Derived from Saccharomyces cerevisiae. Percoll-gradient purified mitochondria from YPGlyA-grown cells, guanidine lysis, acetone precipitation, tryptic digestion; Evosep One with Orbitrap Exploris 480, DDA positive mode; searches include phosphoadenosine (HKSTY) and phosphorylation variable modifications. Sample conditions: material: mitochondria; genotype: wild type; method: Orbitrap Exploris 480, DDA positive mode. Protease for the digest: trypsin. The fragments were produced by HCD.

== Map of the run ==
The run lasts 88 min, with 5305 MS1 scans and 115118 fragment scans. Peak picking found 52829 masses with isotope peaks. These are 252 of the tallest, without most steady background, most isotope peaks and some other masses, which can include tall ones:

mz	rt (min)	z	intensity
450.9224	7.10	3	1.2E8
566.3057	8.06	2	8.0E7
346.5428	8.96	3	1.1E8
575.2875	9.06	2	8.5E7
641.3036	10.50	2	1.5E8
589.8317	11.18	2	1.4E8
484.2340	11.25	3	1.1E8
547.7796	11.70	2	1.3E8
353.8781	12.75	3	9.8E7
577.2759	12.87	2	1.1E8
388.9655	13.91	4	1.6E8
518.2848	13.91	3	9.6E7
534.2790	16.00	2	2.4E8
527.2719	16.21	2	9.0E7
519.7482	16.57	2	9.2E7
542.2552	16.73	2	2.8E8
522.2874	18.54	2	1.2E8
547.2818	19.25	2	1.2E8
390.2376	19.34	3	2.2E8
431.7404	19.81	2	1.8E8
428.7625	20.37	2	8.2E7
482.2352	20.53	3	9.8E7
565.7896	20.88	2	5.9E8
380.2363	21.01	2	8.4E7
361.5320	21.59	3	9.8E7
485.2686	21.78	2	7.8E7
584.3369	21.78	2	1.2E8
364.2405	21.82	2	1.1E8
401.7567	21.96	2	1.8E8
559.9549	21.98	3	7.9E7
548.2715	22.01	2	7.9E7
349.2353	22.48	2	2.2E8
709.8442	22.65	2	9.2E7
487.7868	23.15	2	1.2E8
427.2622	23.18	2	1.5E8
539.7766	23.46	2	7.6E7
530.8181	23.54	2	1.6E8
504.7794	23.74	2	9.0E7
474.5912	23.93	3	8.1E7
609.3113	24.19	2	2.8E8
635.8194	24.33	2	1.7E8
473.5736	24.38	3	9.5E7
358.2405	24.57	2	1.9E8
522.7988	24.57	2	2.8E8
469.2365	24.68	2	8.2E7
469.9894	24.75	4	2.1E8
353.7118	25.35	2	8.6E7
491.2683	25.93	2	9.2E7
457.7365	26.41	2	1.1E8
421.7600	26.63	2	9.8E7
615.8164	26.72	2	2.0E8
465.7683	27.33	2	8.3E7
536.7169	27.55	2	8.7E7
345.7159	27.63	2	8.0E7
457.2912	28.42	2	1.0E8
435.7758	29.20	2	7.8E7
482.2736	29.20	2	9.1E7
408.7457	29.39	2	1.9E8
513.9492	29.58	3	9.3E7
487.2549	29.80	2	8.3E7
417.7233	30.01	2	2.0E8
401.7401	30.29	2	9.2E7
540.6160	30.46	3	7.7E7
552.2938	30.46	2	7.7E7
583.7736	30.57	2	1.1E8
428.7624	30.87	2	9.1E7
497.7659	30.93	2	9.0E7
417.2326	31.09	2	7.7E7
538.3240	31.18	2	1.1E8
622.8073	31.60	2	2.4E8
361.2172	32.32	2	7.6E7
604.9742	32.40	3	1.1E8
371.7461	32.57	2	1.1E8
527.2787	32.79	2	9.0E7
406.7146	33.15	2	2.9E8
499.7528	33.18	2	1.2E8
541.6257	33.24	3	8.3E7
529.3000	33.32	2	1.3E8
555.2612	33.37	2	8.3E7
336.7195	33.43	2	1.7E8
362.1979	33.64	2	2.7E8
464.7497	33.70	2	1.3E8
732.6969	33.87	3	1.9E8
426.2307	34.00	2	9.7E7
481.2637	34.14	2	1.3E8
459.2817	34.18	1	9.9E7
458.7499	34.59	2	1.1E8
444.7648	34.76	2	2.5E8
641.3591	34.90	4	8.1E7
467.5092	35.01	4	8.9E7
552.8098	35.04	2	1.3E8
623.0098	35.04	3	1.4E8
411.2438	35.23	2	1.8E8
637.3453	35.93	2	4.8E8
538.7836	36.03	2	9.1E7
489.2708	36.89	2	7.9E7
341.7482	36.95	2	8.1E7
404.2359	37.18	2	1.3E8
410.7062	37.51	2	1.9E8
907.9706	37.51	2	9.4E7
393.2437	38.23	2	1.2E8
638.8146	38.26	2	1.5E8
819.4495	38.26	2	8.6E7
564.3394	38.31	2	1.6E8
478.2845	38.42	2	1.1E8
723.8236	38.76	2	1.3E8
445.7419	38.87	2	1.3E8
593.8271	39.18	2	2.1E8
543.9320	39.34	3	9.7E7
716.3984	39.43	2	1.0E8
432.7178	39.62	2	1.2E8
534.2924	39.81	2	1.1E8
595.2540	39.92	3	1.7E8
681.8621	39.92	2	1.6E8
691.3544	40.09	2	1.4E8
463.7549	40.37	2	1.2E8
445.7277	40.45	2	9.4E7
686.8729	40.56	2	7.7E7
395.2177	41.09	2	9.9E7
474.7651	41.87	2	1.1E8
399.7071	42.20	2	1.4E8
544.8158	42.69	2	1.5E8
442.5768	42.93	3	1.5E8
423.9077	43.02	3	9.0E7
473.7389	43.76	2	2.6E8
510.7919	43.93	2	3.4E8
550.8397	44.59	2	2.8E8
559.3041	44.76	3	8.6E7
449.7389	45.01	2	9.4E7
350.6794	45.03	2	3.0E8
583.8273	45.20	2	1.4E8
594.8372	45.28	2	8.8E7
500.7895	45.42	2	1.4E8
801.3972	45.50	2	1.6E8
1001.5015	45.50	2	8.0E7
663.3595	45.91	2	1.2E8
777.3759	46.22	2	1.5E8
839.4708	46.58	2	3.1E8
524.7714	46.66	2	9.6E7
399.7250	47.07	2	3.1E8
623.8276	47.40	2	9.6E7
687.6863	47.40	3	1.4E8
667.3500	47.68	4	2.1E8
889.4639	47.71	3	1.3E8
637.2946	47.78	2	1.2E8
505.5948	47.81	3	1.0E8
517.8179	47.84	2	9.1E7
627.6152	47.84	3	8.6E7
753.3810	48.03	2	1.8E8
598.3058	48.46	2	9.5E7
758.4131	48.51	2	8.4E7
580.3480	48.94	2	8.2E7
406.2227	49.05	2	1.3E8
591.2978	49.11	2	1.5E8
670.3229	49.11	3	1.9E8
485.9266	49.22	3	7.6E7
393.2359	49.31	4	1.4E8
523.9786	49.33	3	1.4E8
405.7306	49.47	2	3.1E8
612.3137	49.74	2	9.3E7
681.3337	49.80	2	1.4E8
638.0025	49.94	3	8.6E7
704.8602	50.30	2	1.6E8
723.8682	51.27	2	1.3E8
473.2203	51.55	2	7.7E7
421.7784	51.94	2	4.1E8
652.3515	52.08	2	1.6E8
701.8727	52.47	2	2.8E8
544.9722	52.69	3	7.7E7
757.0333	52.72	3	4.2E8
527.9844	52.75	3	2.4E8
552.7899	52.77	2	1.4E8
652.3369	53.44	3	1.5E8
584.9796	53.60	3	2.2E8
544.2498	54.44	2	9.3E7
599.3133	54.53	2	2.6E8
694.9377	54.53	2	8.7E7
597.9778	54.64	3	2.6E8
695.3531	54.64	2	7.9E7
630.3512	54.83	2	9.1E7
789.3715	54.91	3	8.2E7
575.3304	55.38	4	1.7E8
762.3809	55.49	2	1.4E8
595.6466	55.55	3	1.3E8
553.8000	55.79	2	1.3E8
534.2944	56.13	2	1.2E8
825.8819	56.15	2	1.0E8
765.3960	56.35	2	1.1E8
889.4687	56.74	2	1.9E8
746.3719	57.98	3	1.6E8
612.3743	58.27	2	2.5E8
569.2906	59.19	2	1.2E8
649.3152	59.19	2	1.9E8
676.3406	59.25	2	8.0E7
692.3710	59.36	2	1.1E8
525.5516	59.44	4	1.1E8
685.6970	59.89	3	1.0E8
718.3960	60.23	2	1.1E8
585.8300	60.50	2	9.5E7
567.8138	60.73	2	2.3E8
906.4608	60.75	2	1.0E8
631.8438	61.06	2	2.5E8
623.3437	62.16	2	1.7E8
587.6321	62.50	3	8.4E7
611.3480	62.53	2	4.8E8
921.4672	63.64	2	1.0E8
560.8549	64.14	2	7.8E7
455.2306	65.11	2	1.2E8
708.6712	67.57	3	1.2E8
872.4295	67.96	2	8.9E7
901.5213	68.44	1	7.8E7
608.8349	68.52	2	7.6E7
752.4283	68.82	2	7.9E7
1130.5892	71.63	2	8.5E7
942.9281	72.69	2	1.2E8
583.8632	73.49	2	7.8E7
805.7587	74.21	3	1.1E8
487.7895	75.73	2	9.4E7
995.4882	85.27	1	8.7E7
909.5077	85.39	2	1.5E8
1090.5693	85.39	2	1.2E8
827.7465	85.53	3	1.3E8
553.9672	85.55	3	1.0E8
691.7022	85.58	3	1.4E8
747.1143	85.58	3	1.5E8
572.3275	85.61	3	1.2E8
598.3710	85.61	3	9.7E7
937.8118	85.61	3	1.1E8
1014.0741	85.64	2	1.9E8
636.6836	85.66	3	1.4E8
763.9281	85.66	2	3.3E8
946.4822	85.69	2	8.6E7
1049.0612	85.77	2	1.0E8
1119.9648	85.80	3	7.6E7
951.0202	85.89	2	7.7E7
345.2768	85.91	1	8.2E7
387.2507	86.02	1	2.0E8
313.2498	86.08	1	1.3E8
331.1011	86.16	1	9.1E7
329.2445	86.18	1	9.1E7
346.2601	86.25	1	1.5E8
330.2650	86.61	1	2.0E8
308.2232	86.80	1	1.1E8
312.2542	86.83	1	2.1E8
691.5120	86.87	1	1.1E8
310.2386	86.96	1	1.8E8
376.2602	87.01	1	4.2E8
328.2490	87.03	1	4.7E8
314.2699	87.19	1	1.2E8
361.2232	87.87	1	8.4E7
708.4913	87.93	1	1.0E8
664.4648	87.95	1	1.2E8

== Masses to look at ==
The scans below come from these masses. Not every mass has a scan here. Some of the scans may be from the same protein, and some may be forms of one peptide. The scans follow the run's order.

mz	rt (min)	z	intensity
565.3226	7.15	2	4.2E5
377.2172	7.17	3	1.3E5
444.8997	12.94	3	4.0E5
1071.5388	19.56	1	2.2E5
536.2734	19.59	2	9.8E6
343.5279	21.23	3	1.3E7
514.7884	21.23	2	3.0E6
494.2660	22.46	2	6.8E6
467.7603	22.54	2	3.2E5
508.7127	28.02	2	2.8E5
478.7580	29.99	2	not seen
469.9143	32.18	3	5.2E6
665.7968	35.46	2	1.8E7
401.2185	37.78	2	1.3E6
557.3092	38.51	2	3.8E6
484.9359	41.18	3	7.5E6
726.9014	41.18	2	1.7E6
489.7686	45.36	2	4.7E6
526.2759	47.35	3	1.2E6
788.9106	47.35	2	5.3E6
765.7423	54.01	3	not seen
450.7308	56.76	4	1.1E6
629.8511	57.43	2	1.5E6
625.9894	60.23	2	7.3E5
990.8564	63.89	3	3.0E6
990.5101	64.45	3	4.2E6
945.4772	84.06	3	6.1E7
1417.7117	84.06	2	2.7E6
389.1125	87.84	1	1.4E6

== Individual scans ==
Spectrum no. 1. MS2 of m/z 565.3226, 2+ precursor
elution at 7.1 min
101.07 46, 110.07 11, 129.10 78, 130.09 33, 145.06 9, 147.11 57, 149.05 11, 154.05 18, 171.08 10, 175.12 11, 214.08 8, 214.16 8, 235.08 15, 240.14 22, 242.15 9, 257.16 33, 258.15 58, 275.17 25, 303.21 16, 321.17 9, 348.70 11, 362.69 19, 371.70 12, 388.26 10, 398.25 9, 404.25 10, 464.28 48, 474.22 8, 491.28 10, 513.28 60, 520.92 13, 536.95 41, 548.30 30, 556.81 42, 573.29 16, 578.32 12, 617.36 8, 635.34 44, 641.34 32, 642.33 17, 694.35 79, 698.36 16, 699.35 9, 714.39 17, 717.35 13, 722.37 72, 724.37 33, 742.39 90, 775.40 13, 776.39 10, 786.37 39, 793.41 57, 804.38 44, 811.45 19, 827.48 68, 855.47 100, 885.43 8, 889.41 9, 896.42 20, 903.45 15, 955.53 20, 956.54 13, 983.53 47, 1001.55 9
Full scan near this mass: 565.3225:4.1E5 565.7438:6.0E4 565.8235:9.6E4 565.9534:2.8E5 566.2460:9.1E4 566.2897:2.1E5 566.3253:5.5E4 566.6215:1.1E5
Rank 1: RQIDQTLQK
Confidence: 0.99
Annotated peaks:
855.47: b7
742.39: b6
129.10: y1-H2O
827.48: a7
513.28: b4
258.15: y2-NH3
147.11: y1
983.53: b8
101.07: immonium Q
556.81: precursor-NH3^2+
257.16: y2-H2O
130.09: y1-NH3
724.37: b6-H2O
641.34: b5
275.17: y2
955.53: y8-H2O
362.69: b6-H2O^2+
714.39: y6-H2O
371.70: b6^2+
388.26: y3
398.25: b3
242.15: int. QI
321.17: b5^2+
214.16: int. QI-CO

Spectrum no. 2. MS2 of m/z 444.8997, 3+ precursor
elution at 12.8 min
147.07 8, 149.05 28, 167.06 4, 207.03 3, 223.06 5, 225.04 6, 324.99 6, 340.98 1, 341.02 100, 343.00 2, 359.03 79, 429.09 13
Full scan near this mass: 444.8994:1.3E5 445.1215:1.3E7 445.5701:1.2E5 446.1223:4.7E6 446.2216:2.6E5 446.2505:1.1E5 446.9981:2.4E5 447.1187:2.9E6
Rank 1: LWSSHLNNPHK
Confidence: 0.25
Annotated peaks: none made

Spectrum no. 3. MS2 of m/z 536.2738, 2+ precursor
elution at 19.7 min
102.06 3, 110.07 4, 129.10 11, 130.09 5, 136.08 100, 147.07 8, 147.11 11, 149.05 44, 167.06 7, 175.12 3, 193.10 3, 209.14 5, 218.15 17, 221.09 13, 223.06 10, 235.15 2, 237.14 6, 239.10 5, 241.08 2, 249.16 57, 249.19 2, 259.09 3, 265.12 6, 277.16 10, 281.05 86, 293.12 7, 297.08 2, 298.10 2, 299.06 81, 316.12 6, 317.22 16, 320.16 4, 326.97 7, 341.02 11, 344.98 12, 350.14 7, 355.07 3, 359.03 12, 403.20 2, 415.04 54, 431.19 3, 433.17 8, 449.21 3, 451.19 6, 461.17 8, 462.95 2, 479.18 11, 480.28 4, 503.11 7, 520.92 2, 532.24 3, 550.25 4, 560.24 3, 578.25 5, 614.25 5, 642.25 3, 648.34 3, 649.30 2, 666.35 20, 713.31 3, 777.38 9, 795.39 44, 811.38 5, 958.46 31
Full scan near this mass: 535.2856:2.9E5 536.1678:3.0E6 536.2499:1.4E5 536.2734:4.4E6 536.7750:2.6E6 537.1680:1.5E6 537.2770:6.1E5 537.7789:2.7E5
Rank 1: IYEEGYVAK
Confidence: 0.99
Annotated peaks:
136.08: immonium Y
249.16: a2
795.39: y7
958.46: y8
666.35: y6
218.15: y2
317.22: y3
479.18: int. YEEG
147.11: y1
129.10: y1-H2O
277.16: b2
777.38: y7-H2O
350.14: int. EGY
316.12: int. EEG
130.09: y1-NH3
320.16: int. GYV
480.28: y4
449.21: int. EGYV
648.34: y6-H2O
102.06: immonium E
298.10: int. EEG-H2O

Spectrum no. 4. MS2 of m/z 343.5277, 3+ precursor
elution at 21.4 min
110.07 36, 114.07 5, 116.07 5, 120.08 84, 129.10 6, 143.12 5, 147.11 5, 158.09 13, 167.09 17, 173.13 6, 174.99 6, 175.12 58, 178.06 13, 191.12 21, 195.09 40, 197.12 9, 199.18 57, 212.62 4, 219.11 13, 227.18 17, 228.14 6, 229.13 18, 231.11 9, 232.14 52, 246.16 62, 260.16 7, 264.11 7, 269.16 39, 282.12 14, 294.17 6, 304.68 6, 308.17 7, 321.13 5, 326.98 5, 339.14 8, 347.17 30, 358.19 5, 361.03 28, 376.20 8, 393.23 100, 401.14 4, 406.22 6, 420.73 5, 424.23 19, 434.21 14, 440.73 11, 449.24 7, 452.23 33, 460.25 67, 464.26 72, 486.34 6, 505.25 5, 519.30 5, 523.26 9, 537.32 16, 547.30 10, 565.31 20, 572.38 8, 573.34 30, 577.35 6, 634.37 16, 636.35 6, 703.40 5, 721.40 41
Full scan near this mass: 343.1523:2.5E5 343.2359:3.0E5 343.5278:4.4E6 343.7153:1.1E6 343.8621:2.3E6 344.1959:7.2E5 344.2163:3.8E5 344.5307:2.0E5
Rank 1: IGHSGLAFAR
Confidence: 0.99
Annotated peaks:
393.23: y3
120.08: immonium F
464.26: y4
246.16: y2
175.12: y1
721.40: y7
195.09: int. GH
110.07: immonium H
452.23: b5
191.12: int. AF-CO
565.31: b6
424.23: a5
229.13: y2-NH3
167.09: int. GH-CO
537.32: a6
634.37: y6
434.21: b5-H2O
282.12: int. GHS
158.09: y1-NH3
219.11: int. AF
547.30: b6-H2O
197.12: y3^2+
339.14: int. GHSG
376.20: y3-NH3
308.17: b3
449.24: y9-H2O^2+
264.11: int. GHS-H2O
636.35: b7
577.35: y5
703.40: y7-H2O
143.12: a2
420.73: y8-H2O^2+

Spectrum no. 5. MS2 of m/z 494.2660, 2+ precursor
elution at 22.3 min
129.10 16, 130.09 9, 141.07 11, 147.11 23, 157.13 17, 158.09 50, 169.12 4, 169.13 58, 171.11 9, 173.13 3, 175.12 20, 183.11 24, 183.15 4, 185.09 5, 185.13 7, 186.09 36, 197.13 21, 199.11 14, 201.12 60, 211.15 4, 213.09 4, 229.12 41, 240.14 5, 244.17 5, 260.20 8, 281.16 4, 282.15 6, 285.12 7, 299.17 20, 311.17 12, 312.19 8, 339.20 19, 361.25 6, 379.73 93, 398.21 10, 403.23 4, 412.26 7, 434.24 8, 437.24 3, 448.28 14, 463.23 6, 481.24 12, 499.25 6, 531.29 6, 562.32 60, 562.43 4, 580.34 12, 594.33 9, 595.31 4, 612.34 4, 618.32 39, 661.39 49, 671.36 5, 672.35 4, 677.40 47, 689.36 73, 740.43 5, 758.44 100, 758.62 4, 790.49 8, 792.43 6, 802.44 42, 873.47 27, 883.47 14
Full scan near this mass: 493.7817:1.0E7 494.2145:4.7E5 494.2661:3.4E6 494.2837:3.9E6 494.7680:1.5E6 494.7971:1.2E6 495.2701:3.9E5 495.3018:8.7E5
Rank 1: NALASQLDR
Confidence: 0.99
Annotated peaks:
689.36: y6
158.09: a2
802.44: y7
618.32: y5
186.09: b2
299.17: b3
175.12: y1
531.29: y4
282.15: b3-NH3
281.16: b3-H2O
403.23: y3
437.24: y8^2+
Further peaks fit a co-eluting peptide: IDPVNSTLK (2+), giving y1 147.11, b2 229.12, y2 260.20, y3 361.25, y4 448.28, y5 562.32, y6 661.39, y7 758.44, y8 873.47

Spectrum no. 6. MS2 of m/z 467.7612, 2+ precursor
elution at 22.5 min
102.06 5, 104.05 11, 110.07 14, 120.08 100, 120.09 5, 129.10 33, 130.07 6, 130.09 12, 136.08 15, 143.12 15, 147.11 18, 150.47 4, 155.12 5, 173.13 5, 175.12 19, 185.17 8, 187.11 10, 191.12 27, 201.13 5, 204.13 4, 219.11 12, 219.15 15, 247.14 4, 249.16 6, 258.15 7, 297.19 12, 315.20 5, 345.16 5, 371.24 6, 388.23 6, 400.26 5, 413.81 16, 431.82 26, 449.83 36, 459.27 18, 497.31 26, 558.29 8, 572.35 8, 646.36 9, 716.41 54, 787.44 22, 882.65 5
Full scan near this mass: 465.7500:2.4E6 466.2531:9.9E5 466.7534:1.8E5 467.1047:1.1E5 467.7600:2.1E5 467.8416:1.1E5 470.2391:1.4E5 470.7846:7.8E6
Rank 1: FAGSIAVNR
Confidence: 0.99
Annotated peaks:
120.08: immonium F
716.41: y7
191.12: a2
787.44: y8
175.12: y1
459.27: y4
219.11: b2
646.36: b7
572.35: y5
258.15: int. GSI
388.23: y3
173.13: int. SI-CO
201.13: int. SI
345.16: b4-H2O

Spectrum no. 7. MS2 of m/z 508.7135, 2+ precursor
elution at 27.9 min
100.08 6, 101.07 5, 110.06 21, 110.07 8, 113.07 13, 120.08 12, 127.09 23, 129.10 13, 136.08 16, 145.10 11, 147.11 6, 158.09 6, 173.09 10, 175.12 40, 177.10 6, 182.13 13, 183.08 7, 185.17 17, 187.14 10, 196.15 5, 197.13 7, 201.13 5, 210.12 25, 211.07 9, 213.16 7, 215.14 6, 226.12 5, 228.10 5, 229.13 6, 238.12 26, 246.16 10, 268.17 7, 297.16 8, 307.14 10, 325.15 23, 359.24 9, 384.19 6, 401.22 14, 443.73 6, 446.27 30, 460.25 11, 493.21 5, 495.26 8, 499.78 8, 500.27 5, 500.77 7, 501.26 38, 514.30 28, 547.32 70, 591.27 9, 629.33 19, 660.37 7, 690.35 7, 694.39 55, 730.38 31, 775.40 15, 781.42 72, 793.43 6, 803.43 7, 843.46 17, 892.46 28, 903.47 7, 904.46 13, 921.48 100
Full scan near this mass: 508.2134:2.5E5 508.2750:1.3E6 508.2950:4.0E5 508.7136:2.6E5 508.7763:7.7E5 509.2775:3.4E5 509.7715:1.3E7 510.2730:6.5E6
Rank 1: unknown

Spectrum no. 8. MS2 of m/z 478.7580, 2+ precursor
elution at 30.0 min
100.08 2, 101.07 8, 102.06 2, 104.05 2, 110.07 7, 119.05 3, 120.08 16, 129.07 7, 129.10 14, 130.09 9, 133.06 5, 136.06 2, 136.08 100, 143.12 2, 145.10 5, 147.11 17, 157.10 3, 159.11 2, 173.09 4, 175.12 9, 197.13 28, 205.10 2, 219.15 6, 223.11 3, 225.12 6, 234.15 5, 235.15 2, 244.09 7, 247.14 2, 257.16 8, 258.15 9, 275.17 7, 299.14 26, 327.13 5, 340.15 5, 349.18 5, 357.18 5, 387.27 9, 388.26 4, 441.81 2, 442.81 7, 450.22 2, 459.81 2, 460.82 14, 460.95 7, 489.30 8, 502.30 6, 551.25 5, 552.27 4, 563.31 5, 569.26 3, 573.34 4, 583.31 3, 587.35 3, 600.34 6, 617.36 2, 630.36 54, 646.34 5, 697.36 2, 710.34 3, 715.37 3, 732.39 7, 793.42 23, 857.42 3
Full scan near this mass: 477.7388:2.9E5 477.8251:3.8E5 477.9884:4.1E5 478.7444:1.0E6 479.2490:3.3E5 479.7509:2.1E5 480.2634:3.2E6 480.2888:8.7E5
Compared with scan 1, this peptide measures about 173.13 Da lighter. Recurring here: that scan's y1 and y2. Moved by the same mass: scan 1's b3 to 225.12 (b2 here), b4 to 340.15 (b3 here), b6 to 569.26 (b5 here).
Rank 1: [Gln->pyro-Glu]-QIDQTLQK
Confidence: 0.99
Annotated peaks:
197.13: a2
147.11: y1
129.10: y1-H2O
258.15: y2-NH3
130.09: y1-NH3
101.07: immonium Q
489.30: y4
257.16: y2-H2O
732.39: y6
275.17: y2
600.34: y5-NH3
225.12: b2
551.25: b5-H2O
357.18: int. IDQ
340.15: b3
715.37: y6-NH3
569.26: b5
617.36: y5

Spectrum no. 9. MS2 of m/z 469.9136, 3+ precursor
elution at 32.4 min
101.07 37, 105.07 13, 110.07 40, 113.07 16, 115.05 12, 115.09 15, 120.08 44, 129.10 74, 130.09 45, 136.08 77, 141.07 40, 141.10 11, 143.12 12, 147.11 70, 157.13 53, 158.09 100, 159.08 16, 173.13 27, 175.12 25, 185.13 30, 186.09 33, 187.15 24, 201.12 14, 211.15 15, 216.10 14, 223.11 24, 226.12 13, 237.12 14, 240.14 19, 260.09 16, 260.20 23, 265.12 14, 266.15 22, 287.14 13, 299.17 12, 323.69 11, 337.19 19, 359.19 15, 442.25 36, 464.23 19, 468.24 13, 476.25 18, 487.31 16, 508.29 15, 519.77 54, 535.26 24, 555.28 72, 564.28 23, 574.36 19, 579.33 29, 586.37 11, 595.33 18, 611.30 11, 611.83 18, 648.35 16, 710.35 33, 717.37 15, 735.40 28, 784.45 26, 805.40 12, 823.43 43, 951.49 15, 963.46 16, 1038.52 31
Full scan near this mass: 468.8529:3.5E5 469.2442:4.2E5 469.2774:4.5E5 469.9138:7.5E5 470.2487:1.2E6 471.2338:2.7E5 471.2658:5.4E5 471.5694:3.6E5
Compared with scan 5, this peptide measures about 420.20 Da heavier. Shared peaks include that scan's b2 and b3. Moved by the same mass: scan 5's y1 to 595.33 (y4 here), y3 to 823.43 (y6 here), y4 to 951.49 (y7 here), y5 to 1038.52 (y8 here).
Rank 1: NALASQLDRYEK
Confidence: 0.99
Annotated peaks:
158.09: a2
136.08: immonium Y
129.10: y1-H2O
555.28: y9^2+
147.11: y1
519.77: y8^2+
130.09: y1-NH3
823.43: y6
101.07: immonium Q
710.35: y5
186.09: b2
1038.52: y8
595.33: y4
611.83: y10^2+
476.25: y7^2+
951.49: y7
287.14: int. ASQ
299.17: b3

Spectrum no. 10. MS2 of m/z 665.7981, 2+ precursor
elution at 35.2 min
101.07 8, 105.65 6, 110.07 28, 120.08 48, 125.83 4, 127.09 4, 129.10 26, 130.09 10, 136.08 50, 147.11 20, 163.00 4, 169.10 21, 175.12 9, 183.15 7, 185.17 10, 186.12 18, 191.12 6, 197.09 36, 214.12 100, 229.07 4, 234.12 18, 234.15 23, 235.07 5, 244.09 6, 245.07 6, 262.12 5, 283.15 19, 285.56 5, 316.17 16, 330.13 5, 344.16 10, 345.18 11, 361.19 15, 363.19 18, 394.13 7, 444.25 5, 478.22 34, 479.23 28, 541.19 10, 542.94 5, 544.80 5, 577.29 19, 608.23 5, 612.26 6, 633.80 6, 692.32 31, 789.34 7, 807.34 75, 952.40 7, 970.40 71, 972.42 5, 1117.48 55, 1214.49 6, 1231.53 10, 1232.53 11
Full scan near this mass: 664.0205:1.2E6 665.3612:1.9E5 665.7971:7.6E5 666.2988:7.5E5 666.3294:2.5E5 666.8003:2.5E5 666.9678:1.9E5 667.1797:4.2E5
Rank 1: VNFYDDVDESK
Confidence: 0.99
Annotated peaks:
214.12: b2
807.34: y7
970.40: y8
1117.48: y9
136.08: immonium Y
120.08: immonium F
197.09: b2-NH3
478.22: y4
692.32: y6
129.10: y1-H2O
234.15: y2
147.11: y1
577.29: y5
186.12: a2
234.12: int. NF-CO
363.19: y3
361.19: b3
1232.53: y10 isotope
345.18: y3-H2O
130.09: y1-NH3
1231.53: y10
344.16: b3-NH3
394.13: int. YDD
952.40: y8-H2O
789.34: y7-H2O
1214.49: y10-NH3
262.12: int. NF

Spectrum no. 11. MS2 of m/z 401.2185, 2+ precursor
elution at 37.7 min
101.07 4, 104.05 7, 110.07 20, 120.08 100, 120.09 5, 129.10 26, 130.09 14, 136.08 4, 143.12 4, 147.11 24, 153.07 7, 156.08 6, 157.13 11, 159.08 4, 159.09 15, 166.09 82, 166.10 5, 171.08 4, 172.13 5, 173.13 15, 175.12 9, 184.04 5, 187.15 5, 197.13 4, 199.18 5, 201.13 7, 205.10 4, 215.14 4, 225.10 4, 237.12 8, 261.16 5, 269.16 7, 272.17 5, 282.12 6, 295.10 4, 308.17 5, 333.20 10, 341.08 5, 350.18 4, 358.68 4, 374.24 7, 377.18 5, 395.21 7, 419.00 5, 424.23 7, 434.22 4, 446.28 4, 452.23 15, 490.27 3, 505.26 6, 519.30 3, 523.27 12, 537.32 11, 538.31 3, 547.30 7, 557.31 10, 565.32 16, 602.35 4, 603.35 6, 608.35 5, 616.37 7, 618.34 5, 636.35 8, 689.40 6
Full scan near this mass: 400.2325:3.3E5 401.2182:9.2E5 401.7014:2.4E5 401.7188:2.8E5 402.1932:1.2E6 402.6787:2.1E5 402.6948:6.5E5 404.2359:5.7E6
Compared with scan 4, the neutral mass is about 227.14 Da lighter. The peaks in common include that scan's b3, b5, b6 and b7. Moved by the same mass: scan 4's y3 to 166.09 (y1 here), y4 to 237.12 (y2 here).
Rank 1: IGHSGLAF
Confidence: 0.95
Annotated peaks:
120.08: immonium F
166.09: y1
110.07: immonium H
565.32: b6
452.23: b5
537.32: a6
636.35: b7
237.12: y2
395.21: b4
547.30: b6-H2O
424.23: a5
282.12: int. GHS
618.34: b7-H2O
308.17: b3
434.22: b5-H2O
225.10: int. HS
143.12: a2

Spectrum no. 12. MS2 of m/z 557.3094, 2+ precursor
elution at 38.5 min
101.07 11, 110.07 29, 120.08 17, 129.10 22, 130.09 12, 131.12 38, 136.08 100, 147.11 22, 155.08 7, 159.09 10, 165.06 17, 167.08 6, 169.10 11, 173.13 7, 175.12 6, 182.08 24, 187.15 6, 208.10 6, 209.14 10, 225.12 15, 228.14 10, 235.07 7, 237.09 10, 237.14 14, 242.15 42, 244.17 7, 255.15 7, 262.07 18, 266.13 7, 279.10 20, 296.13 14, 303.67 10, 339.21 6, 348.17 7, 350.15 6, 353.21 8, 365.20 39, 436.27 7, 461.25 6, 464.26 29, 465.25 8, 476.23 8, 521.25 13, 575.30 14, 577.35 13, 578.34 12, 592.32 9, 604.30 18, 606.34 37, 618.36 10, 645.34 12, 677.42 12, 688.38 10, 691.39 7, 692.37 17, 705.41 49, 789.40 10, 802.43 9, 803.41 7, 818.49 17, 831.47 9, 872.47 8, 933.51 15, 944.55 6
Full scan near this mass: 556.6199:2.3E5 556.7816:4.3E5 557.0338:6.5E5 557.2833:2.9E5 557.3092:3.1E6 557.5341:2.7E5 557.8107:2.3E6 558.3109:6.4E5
Rank 1: LQVQHVINY
Confidence: 0.99
Annotated peaks:
136.08: immonium Y
705.41: b6
242.15: b2
365.20: int. VQH
606.34: b5
464.26: int. VQHV
110.07: immonium H
182.08: y1
279.10: y2-NH3
818.49: b7
225.12: b2-NH3
296.13: y2
237.14: int. HV
578.34: a5
645.34: y5
677.42: a6
101.07: immonium Q
209.14: int. HV-CO
228.14: int. QV
688.38: b6-NH3
303.67: b5^2+
353.21: b6^2+
872.47: y7
266.13: int. QH

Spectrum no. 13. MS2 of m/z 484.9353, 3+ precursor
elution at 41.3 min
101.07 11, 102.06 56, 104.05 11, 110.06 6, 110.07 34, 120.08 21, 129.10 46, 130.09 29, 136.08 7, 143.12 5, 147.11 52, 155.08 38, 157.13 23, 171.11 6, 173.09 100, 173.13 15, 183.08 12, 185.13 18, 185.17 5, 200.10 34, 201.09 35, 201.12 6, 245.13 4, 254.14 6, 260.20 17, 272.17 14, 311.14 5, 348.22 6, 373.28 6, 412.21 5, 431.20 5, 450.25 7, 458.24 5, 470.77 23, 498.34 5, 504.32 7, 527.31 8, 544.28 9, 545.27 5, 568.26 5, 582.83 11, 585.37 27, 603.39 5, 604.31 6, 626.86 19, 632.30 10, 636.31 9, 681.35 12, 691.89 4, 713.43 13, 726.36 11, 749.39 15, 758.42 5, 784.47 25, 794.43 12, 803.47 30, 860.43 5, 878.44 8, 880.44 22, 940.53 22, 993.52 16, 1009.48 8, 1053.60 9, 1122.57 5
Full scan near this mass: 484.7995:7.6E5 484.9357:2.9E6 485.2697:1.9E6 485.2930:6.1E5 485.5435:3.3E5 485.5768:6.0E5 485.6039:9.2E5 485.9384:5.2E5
Rank 1: AEAQLHGEIMLIK
Confidence: 0.99
Annotated peaks:
173.09: a2
102.06: immonium E
147.11: y1
129.10: y1-H2O
201.09: b2
200.10: int. AQ
110.07: immonium H
803.47: y7
130.09: y1-NH3
470.77: y8^2+
940.53: y8
626.86: y11^2+
260.20: y2
183.08: b2-H2O
582.83: y10-NH3^2+
104.05: immonium M
101.07: immonium Q
527.31: y9^2+
504.32: y4
450.25: int. AQLH
373.28: y3
431.20: int. GEIM
245.13: int. IM

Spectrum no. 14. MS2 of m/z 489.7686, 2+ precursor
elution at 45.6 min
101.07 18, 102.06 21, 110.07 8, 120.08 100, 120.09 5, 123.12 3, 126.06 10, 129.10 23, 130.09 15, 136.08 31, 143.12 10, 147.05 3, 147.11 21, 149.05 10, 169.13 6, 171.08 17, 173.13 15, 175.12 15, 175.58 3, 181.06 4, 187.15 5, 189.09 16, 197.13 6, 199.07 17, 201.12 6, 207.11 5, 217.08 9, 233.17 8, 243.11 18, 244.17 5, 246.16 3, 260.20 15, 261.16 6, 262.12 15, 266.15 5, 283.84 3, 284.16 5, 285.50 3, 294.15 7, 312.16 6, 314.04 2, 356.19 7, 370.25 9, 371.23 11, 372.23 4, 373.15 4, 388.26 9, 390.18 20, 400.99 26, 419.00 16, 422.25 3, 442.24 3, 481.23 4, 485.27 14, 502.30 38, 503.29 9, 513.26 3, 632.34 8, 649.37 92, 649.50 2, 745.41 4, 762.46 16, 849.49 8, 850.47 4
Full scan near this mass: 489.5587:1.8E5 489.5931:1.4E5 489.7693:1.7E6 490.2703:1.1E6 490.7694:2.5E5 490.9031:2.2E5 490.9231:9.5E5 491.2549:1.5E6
Rank 1: ESIFNQLK
Confidence: 0.99
Annotated peaks:
120.08: immonium F
649.37: y5
502.30: y4
129.10: y1-H2O
102.06: a1
147.11: y1
390.18: int. FNQ
101.07: immonium Q
243.11: int. NQ
199.07: b2-H2O
189.09: a2
762.46: y6
260.20: y2
130.09: y1-NH3
262.12: int. FN
173.13: int. SI-CO
485.27: y4-NH3
371.23: y3-NH3
370.25: y3-H2O
217.08: b2
388.26: y3
632.34: y5-NH3
233.17: int. IF-CO
849.49: y7
356.19: int. NQL
312.16: b3-H2O
201.12: int. SI
261.16: int. IF

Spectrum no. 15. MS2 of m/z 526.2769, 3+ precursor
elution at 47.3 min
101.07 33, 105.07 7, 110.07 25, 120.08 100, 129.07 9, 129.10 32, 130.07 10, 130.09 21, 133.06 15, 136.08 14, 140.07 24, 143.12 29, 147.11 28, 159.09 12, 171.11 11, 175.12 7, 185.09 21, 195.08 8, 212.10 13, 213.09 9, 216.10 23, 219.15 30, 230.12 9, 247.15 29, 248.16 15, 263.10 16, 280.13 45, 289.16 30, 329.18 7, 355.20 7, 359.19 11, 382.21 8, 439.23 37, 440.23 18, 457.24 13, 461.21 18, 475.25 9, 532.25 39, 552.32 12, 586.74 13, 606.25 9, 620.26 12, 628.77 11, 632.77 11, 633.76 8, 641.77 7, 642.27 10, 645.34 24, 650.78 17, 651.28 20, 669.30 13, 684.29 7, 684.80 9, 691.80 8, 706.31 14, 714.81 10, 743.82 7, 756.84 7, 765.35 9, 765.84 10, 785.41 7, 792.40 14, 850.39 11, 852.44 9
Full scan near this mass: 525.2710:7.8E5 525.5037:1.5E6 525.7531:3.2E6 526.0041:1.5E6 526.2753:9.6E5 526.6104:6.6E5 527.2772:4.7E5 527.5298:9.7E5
Rank 1: SQIQSQLFLAGDNR
Confidence: 0.99
Annotated peaks:
120.08: immonium F
532.25: y5
439.23: b4-H2O
101.07: immonium Q
289.16: y2
645.34: y6
216.10: b2
461.21: y4
792.40: y7
457.24: b4
175.12: y1
329.18: b3
785.41: b7

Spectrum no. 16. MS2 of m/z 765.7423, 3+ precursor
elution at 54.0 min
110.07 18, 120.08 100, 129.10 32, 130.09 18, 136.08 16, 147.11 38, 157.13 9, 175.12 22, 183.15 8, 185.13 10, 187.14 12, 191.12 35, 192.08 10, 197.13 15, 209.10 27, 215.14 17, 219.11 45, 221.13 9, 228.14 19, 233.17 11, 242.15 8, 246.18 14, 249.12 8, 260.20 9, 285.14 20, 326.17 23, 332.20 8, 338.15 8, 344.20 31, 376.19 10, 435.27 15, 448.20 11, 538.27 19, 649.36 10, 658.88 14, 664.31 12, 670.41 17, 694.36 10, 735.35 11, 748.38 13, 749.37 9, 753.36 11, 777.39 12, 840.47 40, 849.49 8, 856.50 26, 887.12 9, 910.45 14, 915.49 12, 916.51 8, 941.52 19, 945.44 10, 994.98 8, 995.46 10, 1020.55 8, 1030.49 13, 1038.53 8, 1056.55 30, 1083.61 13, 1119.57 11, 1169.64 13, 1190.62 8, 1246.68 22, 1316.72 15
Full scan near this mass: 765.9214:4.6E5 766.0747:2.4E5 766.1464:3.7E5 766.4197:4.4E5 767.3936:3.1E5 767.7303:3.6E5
Relative to scan 14, the neutral mass is about 1316.68 Da heavier. Recurring here: scan 14's y1, y2, y5 and y7.
Rank 1: AHEQSSIPEPLKESIFNQLK
Confidence: 0.90
Annotated peaks:
120.08: immonium F
147.11: y1
129.10: y1-H2O
209.10: b2
110.07: immonium H
130.09: y1-NH3
658.88: y11^2+
915.49: y16^2+
448.20: b4-H2O
735.35: b7-H2O
753.36: b7
649.36: y5
260.20: y2
849.49: y7
338.15: b3

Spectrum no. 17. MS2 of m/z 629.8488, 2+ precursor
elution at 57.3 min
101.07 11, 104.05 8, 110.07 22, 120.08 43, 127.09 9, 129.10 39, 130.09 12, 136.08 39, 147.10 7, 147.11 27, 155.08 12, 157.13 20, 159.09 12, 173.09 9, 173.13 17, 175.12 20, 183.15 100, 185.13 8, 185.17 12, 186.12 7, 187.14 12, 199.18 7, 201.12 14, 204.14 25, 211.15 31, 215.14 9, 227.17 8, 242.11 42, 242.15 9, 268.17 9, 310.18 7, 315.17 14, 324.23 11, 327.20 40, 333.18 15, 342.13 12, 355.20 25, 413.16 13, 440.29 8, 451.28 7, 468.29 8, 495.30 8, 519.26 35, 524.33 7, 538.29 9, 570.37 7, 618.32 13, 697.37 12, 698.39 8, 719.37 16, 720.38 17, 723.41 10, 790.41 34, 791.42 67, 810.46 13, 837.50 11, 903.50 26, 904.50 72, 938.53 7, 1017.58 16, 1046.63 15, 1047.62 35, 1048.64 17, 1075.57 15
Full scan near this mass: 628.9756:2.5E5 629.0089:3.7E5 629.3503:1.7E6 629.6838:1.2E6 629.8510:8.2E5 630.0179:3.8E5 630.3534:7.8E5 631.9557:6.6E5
Rank 1: unknown

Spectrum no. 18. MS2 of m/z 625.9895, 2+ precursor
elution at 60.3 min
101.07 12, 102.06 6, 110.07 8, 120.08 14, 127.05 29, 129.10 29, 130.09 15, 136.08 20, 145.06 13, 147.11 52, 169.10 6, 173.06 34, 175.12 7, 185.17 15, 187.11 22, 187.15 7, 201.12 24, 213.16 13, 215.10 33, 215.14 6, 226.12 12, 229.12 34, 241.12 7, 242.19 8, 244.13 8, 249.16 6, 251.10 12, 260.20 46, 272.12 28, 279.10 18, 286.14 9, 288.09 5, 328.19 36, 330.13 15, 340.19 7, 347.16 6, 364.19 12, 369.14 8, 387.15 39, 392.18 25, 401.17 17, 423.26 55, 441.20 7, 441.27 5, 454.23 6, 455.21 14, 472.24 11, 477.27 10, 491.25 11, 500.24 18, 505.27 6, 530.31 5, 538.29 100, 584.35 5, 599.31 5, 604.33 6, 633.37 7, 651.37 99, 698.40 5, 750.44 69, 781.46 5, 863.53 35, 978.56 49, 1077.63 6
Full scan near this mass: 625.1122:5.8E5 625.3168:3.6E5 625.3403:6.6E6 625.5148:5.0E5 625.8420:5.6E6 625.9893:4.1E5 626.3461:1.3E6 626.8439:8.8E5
Rank 1: not identified

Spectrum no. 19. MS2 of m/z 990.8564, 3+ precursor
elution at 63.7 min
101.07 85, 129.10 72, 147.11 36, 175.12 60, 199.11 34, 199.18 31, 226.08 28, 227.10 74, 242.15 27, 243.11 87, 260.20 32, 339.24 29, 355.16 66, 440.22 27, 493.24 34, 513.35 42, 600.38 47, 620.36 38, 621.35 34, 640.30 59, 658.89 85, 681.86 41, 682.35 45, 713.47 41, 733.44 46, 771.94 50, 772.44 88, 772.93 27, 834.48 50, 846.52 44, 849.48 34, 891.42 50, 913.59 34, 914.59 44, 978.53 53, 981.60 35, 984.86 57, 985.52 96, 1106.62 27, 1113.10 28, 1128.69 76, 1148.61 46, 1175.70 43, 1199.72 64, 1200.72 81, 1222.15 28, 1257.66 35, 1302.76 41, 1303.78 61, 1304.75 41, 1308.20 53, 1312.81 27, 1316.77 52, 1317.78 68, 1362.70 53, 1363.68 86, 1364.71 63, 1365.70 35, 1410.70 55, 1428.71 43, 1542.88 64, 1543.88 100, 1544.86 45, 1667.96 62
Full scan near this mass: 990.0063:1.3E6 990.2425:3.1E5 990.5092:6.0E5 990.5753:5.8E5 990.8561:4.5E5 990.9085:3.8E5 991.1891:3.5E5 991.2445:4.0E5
Compared with scan 16, this peptide measures about 675.34 Da heavier. Shared peaks include that scan's y1, y2, y7 and y11^2+. Moved by the same mass: that scan's b7 to 1428.71 (b13 here).
Rank 1: QNITAFAHEQ[Deamidated]SSIPEPLKESIFNQLK
Confidence: 0.80
Annotated peaks:
1543.88: y13 isotope
772.44: y13^2+ isotope
243.11: b2
101.07: a1
658.89: y11^2+
129.10: y1-H2O
1317.78: y11 isotope
1542.88: y13
1364.71: y24^2+
984.86: precursor-H2O^3+
1410.70: b13-H2O
978.53: y8
1308.20: y23^2+
1316.77: y11
771.94: y13^2+
1148.61: y20^2+
1428.71: b13
147.11: y1
1257.66: y22^2+
849.48: y7
260.20: y2
339.24: int. PLK
226.08: b2-NH3
1222.15: y21^2+
1113.10: y19^2+
440.22: b4-NH3
1106.62: y9

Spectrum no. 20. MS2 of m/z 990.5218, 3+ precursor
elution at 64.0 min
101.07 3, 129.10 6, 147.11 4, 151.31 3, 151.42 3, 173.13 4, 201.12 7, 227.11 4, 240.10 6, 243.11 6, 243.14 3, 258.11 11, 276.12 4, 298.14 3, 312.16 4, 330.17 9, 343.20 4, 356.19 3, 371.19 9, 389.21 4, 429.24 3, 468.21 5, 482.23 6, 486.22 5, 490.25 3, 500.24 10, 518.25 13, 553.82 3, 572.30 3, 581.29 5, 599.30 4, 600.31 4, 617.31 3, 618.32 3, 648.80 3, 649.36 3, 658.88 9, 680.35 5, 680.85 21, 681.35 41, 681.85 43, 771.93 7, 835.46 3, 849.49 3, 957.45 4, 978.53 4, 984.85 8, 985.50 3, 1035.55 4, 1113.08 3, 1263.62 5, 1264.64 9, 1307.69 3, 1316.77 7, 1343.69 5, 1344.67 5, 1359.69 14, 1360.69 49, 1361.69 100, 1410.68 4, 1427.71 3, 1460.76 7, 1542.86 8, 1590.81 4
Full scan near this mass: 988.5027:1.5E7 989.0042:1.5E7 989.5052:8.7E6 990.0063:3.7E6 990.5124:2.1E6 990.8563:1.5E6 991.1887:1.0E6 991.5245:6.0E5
Relative to scan 16, the neutral mass is about 674.34 Da heavier. Recurring here: scan 16's y1, y5, y7 and y11^2+. Moved by the same mass: scan 16's b7 to 1427.71 (b13 here).
Rank 1: QNITAFAHEQSSIPEPLKESIFNQLK
Confidence: 0.90
Annotated peaks:
658.88: y11^2+
1542.86: y13
984.85: precursor-NH3^3+
771.93: y13^2+
1316.77: y11
243.11: b2
129.10: y1-H2O
978.53: y8
1410.68: b13-NH3
147.11: y1
1035.55: y18-NH3^2+
849.49: y7
648.80: b12-H2O^2+
243.14: y4-NH3^2+
101.07: a1
553.82: y9^2+
1307.69: y23^2+
1427.71: b13
649.36: y5
356.19: b3

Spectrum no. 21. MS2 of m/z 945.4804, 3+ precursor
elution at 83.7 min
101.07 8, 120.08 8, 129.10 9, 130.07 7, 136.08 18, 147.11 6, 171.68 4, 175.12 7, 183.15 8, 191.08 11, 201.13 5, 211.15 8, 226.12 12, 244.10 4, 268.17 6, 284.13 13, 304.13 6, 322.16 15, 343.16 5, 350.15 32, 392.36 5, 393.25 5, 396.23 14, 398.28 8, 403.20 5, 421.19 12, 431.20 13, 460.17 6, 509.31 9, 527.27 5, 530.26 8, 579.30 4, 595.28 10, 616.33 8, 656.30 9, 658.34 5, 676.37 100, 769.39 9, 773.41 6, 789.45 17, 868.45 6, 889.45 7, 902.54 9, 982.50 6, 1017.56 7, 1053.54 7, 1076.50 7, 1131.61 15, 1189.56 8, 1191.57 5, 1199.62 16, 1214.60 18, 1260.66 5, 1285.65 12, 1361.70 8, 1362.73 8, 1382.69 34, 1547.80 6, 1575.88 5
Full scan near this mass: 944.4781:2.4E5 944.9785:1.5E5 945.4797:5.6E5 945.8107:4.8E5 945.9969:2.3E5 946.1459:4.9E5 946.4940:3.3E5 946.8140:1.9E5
Rank 1: YWAPQTSQNLVNATENDLLPADFVK
Confidence: 0.90
Annotated peaks:
676.37: y6
350.15: b2
136.08: immonium Y
789.45: y7
322.16: a2
1131.61: y10
431.20: int. PADF
284.13: int. PAD
421.19: b3
226.12: int. PQ
129.10: y1-H2O
902.54: y8
656.30: int. PQTSQN
1361.70: y12
120.08: immonium F
183.15: int. LP-CO
101.07: immonium Q
211.15: int. LP
1189.56: b10
1076.50: b9
1017.56: y9
147.11: y1
343.16: int. NDL
1260.66: y11
658.34: y6-H2O
393.25: y3
244.10: int. EN

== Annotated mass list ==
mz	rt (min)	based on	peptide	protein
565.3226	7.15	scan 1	RQIDQTLQK	MIC27
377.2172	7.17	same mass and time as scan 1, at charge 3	RQIDQTLQK	MIC27
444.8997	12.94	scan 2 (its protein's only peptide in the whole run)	LWSSHLNNPHK (only a guess)	ECM18, if the peptide is right (rests on one peptide)
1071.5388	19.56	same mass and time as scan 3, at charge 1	IYEEGYVAK	MIC27
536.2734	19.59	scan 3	IYEEGYVAK	MIC27
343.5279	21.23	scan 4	IGHSGLAFAR	MRPL23
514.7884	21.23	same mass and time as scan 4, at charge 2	IGHSGLAFAR	MRPL23
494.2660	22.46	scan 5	NALASQLDR	MIC27
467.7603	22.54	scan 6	FAGSIAVNR	MIC27
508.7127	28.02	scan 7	unassigned	-
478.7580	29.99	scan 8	[Gln->pyro-Glu]-QIDQTLQK	MIC27
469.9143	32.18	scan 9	NALASQLDRYEK	MIC27
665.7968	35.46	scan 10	VNFYDDVDESK	MIC27
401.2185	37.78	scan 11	IGHSGLAF	MRPL23
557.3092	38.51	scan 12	LQVQHVINY	MIC27
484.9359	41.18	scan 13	AEAQLHGEIMLIK	MRPL8
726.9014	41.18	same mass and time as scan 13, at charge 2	AEAQLHGEIMLIK	MRPL8
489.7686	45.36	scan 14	ESIFNQLK	MRPL23
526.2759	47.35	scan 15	SQIQSQLFLAGDNR	MRPL8
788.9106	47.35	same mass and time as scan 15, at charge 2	SQIQSQLFLAGDNR	MRPL8
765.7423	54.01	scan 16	AHEQSSIPEPLKESIFNQLK	MRPL23
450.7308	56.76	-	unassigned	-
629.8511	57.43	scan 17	unassigned	-
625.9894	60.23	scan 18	unassigned	-
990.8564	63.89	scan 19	QNITAFAHEQ[Deamidated]SSIPEPLKESIFNQLK (uncertain)	MRPL23, if the peptide is right
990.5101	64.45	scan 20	QNITAFAHEQSSIPEPLKESIFNQLK	MRPL23
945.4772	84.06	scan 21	YWAPQTSQNLVNATENDLLPADFVK	MIC27
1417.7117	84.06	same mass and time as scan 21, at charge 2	YWAPQTSQNLVNATENDLLPADFVK	MIC27
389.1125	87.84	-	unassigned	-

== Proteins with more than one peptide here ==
- Scans 1, 3, 5, 6, 8, 9, 10, 12 and 21: 9 peptides of MICOS complex subunit MIC27 (MIC27, P50945). These scans cover residues 2-12, 56-67, 78-86, 114-122, 163-187, 196-204 and 210-218 of its 234 residues.
- Scans 4, 11, 14, 16 and 20: 5 peptides of Large ribosomal subunit protein uL13m (MRPL23, Q12487). These scans cover residues 5-14 and 138-163 of its 163 residues. Scan 19 may belong here too.
- Scans 13 and 15: 2 peptides of Large ribosomal subunit protein bL17m (MRPL8, P22353). These scans cover residues 71-84 and 178-190 of its 238 residues.